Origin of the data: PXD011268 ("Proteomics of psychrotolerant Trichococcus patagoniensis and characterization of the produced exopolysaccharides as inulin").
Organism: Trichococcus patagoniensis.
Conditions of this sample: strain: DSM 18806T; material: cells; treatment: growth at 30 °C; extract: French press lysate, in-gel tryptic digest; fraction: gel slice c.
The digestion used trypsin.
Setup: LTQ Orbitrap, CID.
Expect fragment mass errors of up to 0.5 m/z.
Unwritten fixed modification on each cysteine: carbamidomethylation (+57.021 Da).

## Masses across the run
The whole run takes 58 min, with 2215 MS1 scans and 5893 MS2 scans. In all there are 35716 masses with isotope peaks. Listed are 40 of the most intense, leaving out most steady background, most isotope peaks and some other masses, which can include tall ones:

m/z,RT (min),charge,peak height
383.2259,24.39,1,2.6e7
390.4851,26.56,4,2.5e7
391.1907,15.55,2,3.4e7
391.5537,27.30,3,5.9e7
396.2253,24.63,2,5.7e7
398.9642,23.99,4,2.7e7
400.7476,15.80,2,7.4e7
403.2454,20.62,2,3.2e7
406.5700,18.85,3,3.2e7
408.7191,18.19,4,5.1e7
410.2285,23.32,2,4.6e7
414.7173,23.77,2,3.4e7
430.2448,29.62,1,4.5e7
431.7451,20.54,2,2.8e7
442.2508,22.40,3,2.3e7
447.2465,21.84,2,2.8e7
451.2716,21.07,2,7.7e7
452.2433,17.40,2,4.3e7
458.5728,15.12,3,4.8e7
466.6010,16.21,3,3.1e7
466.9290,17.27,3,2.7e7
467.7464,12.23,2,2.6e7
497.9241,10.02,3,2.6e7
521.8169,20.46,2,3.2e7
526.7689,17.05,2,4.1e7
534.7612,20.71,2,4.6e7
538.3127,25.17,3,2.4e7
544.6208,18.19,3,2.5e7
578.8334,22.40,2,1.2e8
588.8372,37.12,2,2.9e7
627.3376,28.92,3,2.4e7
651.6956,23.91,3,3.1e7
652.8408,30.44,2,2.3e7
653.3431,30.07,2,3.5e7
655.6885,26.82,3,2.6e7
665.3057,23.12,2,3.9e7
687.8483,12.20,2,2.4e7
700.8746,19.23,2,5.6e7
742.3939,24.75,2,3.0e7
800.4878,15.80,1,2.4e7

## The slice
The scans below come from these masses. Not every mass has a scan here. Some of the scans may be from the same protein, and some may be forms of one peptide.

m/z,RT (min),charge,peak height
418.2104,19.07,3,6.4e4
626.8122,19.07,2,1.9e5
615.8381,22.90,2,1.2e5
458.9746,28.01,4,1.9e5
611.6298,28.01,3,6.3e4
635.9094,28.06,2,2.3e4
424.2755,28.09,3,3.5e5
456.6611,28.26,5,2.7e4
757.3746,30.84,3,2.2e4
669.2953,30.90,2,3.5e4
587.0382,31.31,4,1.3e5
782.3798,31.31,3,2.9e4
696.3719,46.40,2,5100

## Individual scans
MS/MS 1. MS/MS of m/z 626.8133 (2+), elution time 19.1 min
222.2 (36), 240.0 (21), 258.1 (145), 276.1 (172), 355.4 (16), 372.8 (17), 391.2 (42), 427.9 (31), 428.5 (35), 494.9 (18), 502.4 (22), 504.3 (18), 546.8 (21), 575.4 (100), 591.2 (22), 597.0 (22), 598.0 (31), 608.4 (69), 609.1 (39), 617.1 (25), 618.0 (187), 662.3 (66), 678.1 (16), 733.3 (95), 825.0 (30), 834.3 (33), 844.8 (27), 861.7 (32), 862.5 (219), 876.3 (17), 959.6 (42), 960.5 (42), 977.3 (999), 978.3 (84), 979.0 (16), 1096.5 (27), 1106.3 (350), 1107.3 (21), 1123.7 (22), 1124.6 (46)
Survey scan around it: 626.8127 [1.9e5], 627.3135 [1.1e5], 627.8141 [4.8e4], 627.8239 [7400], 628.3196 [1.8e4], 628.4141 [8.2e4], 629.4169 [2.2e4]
Hits:
  RTGIFSAEDEK (0.99)
From: AGZA family xanthine/uracil permease-like MFS transporter (C8U37_10565, A0A2T5IMZ1)
Fragment annotation:
977.3 → b9
1106.3 → b10
862.5 → b8
618.0 → p-H2O++
276.1 → y2
258.1 → b2
575.4 → b5
733.3 → b7
978.3 → b9 M+1
662.3 → b6
959.6 → b9-H2O
391.2 → y3
834.3 → a8
1096.5 → y10
591.2 → y5
240.0 → b2-H2O
1107.3 → b10 M+1

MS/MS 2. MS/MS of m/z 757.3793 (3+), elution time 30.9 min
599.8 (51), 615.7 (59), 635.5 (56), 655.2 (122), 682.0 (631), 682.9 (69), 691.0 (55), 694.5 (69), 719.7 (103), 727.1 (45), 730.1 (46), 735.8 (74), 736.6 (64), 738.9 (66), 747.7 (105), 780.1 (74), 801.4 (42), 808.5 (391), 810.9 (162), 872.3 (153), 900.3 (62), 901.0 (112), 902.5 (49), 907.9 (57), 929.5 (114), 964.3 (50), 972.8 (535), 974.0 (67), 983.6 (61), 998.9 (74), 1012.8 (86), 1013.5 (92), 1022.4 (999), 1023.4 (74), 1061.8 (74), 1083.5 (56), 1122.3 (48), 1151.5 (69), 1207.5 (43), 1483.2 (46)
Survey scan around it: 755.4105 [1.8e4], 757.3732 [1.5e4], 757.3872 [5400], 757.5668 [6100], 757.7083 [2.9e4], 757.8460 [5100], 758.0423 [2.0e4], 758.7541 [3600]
Hits:
  LIVSGGQGVDEPFSEAYAM(+15.99)KR (0.90)
From: Vancomycin permeability regulator SanA (C8U37_1167, A0A2T5IFQ4)
Fragment annotation:
1022.4 → y19++
682.0 → y19+++
972.8 → y18++
808.5 → y14++
872.3 → y15++
655.2 → b7
929.5 → y17++
901.0 → y16++
719.7 → y20+++
1013.5 → y19-H2O++
780.1 → y13++

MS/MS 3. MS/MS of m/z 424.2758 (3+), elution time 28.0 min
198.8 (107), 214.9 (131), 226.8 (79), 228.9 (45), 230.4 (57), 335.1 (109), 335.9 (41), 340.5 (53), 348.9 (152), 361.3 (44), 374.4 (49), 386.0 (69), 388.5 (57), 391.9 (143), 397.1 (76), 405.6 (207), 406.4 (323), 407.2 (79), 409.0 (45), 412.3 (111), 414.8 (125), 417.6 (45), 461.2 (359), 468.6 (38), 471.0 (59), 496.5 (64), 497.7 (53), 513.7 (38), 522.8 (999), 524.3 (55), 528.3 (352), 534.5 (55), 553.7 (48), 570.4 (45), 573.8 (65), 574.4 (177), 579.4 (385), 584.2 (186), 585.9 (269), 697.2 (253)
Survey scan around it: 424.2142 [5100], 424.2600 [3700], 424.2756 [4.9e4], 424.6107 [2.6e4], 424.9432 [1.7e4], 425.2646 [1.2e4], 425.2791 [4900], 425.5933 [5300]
Hits:
  LIKTQLLSGGLK (0.99)
From: Phosphate acyltransferase (plsX, A0A2T5IAE9)
Fragment annotation:
522.8 → y10++
579.4 → y11++
461.2 → y5
697.2 → b6
405.6 → b7++
584.2 → b5
574.4 → y6
348.9 → y10+++ or b6++
335.1 → y7-H2O++

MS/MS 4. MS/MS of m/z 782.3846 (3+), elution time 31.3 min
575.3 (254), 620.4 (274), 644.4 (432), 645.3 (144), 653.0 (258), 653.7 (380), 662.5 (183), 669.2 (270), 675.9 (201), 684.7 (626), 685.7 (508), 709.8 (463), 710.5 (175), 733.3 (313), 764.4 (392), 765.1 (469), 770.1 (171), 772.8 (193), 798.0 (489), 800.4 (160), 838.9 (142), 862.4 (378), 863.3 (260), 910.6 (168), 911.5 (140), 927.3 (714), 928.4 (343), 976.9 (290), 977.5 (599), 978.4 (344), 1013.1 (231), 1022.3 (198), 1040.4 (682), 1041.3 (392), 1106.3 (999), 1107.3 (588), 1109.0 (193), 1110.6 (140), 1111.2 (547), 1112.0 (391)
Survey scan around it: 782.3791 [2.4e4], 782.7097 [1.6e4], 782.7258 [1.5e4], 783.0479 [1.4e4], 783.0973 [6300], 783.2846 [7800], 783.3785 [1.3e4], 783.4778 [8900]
Compared with scan 1, this peptide measures about 1092.52 Da heavier. Recurring here: scan 1's b5, b7, b8, b9 and b10.
Hits:
  RTGIFSAEDEKALEEGSGFSSK (0.99)
From: AGZA family xanthine/uracil permease-like MFS transporter (C8U37_10565, A0A2T5IMZ1)
Fragment annotation:
1106.3 → b10
927.3 → y9
1040.4 → y10
684.7 → y13++
977.5 → b9
1107.3 → b10 M+1
709.8 → b13++
1041.3 → y10 M+1
653.7 → b12++
862.4 → b8
978.4 → b9 M+1
928.4 → y9 M+1
733.3 → b7
620.4 → y12++
669.2 → y7
863.3 → b8 M+1
575.3 → b5
1013.1 → b19++
675.9 → y13-H2O++ or b19+++
1022.3 → y10-H2O
838.9 → b15++

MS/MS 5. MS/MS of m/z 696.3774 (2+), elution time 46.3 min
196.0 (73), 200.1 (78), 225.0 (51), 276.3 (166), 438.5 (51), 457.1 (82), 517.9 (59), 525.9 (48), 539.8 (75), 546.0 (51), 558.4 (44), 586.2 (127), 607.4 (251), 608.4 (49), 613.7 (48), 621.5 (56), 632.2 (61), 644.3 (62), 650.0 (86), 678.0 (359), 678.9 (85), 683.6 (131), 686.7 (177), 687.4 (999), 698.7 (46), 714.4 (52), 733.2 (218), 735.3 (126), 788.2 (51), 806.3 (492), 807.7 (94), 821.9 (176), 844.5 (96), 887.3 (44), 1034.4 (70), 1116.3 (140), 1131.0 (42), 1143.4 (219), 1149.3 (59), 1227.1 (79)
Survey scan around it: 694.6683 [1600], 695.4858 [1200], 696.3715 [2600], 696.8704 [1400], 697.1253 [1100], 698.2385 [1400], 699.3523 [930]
Hits:
  ELDDIAKALFEK (0.99)
From: Methionine aminopeptidase (map, A0A2T5IC76)
Fragment annotation:
687.4 → p-H2O++
806.3 → y7
607.4 → y5
276.3 → y2
1116.3 → b10
586.2 → b5
735.3 → y6
1034.4 → y9
225.0 → b2-H2O
788.2 → y7-H2O
608.4 → y5 M+1

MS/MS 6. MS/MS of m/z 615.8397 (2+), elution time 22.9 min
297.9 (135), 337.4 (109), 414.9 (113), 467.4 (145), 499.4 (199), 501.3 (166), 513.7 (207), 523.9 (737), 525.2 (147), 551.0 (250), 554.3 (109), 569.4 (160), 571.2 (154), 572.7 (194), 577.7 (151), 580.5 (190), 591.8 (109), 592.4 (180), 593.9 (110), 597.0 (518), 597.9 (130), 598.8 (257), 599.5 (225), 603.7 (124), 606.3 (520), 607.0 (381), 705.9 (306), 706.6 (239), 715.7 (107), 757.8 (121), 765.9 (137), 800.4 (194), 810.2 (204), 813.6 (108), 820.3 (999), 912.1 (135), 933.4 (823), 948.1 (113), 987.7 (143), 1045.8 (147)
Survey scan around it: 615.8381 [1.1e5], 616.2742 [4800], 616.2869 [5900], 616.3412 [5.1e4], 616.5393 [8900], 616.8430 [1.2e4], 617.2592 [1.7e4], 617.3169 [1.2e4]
Hits:
  IALLNNGSEATK (0.99)
From: Phosphate acyltransferase (plsX, A0A2T5IAE9)
Fragment annotation:
820.3 → y8
933.4 → y9
523.9 → y10++
607.0 → p-H2O++
705.9 → y7
592.4 → y6
525.2 → b5
467.4 → y9++
297.9 → b3

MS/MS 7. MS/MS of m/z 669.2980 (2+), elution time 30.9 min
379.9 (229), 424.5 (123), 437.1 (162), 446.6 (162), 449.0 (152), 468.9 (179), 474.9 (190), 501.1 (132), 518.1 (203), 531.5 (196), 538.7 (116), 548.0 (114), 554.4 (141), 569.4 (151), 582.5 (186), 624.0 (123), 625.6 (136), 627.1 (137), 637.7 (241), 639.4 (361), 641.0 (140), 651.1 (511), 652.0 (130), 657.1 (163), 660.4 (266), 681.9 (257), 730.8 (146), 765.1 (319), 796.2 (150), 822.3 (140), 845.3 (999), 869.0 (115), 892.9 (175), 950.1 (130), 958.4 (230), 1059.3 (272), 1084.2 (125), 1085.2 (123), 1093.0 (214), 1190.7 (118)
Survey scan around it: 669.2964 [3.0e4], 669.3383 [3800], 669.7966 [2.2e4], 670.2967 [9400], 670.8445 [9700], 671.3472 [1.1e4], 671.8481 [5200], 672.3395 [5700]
Hits:
  FMTLYGGGEPHE (0.99)
From: ABC-2 type transport system ATP-binding protein (C8U37_111100, A0A2T5IJL6)
Fragment annotation:
845.3 → y8
1059.3 → y10
660.4 → p-H2O++
681.9 → y7
958.4 → y9
379.9 → b3
474.9 → b4-H2O

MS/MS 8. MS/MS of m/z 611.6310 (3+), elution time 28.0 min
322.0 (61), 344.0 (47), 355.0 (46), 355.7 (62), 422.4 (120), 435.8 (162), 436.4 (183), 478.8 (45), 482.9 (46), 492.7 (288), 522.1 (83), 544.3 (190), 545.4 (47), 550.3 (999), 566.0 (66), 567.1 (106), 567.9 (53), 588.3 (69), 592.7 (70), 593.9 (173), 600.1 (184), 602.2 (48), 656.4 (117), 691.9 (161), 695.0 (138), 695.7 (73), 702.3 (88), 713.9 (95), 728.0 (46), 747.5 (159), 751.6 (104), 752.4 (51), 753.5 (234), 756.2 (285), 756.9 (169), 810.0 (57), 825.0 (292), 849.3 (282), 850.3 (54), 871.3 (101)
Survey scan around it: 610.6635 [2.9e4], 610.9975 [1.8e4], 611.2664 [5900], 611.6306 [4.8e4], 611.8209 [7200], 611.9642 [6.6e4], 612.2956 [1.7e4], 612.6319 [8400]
Hits:
  AIHEAPDHIFNYYSR (0.99)
From: Methionine aminopeptidase (map, A0A2T5IC76)
Fragment annotation:
550.3 → y8++ or y13+++
825.0 → y13++
492.7 → b9++
756.2 → y12++
849.3 → y6
436.4 → b8++
691.9 → y11++
656.4 → y10++
871.3 → b8
702.3 → y5
522.1 → b5
588.3 → y4
322.0 → b3
850.3 → y6 M+1

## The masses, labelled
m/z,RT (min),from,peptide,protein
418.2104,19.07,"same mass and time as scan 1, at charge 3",RTGIFSAEDEK,AGZA family xanthine/uracil permease-like MFS transporter (A0A2T5IMZ1)
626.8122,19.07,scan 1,RTGIFSAEDEK,AGZA family xanthine/uracil permease-like MFS transporter (A0A2T5IMZ1)
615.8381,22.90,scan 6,IALLNNGSEATK,plsX
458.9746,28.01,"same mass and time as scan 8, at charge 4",AIHEAPDHIFNYYSR,map
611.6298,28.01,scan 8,AIHEAPDHIFNYYSR,map
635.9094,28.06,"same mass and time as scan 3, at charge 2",LIKTQLLSGGLK,plsX
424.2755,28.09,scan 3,LIKTQLLSGGLK,plsX
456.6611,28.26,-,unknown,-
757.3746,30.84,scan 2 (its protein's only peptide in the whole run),LIVSGGQGVDEPFSEAYAM(+15.99)KR,Vancomycin permeability regulator SanA (A0A2T5IFQ4) (rests on one peptide)
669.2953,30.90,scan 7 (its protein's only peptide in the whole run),FMTLYGGGEPHE,ABC-2 type transport system ATP-binding protein (A0A2T5IJL6) (rests on one peptide)
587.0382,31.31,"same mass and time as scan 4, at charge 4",RTGIFSAEDEKALEEGSGFSSK,AGZA family xanthine/uracil permease-like MFS transporter (A0A2T5IMZ1)
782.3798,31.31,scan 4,RTGIFSAEDEKALEEGSGFSSK,AGZA family xanthine/uracil permease-like MFS transporter (A0A2T5IMZ1)
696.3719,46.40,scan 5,ELDDIAKALFEK,map

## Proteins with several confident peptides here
- Scans 1 and 4: 2 peptides of AGZA family xanthine/uracil permease-like MFS transporter (C8U37_10565, A0A2T5IMZ1). These scans cover residues 311-332 of its 487 residues.
- Scans 3 and 6: 2 peptides of Phosphate acyltransferase (plsX, A0A2T5IAE9). These scans cover residues 178-189 and 250-261 of its 346 residues.
- Scans 5 and 8: 2 peptides of Methionine aminopeptidase (map, A0A2T5IC76). These scans cover residues 38-49 and 172-186 of its 247 residues.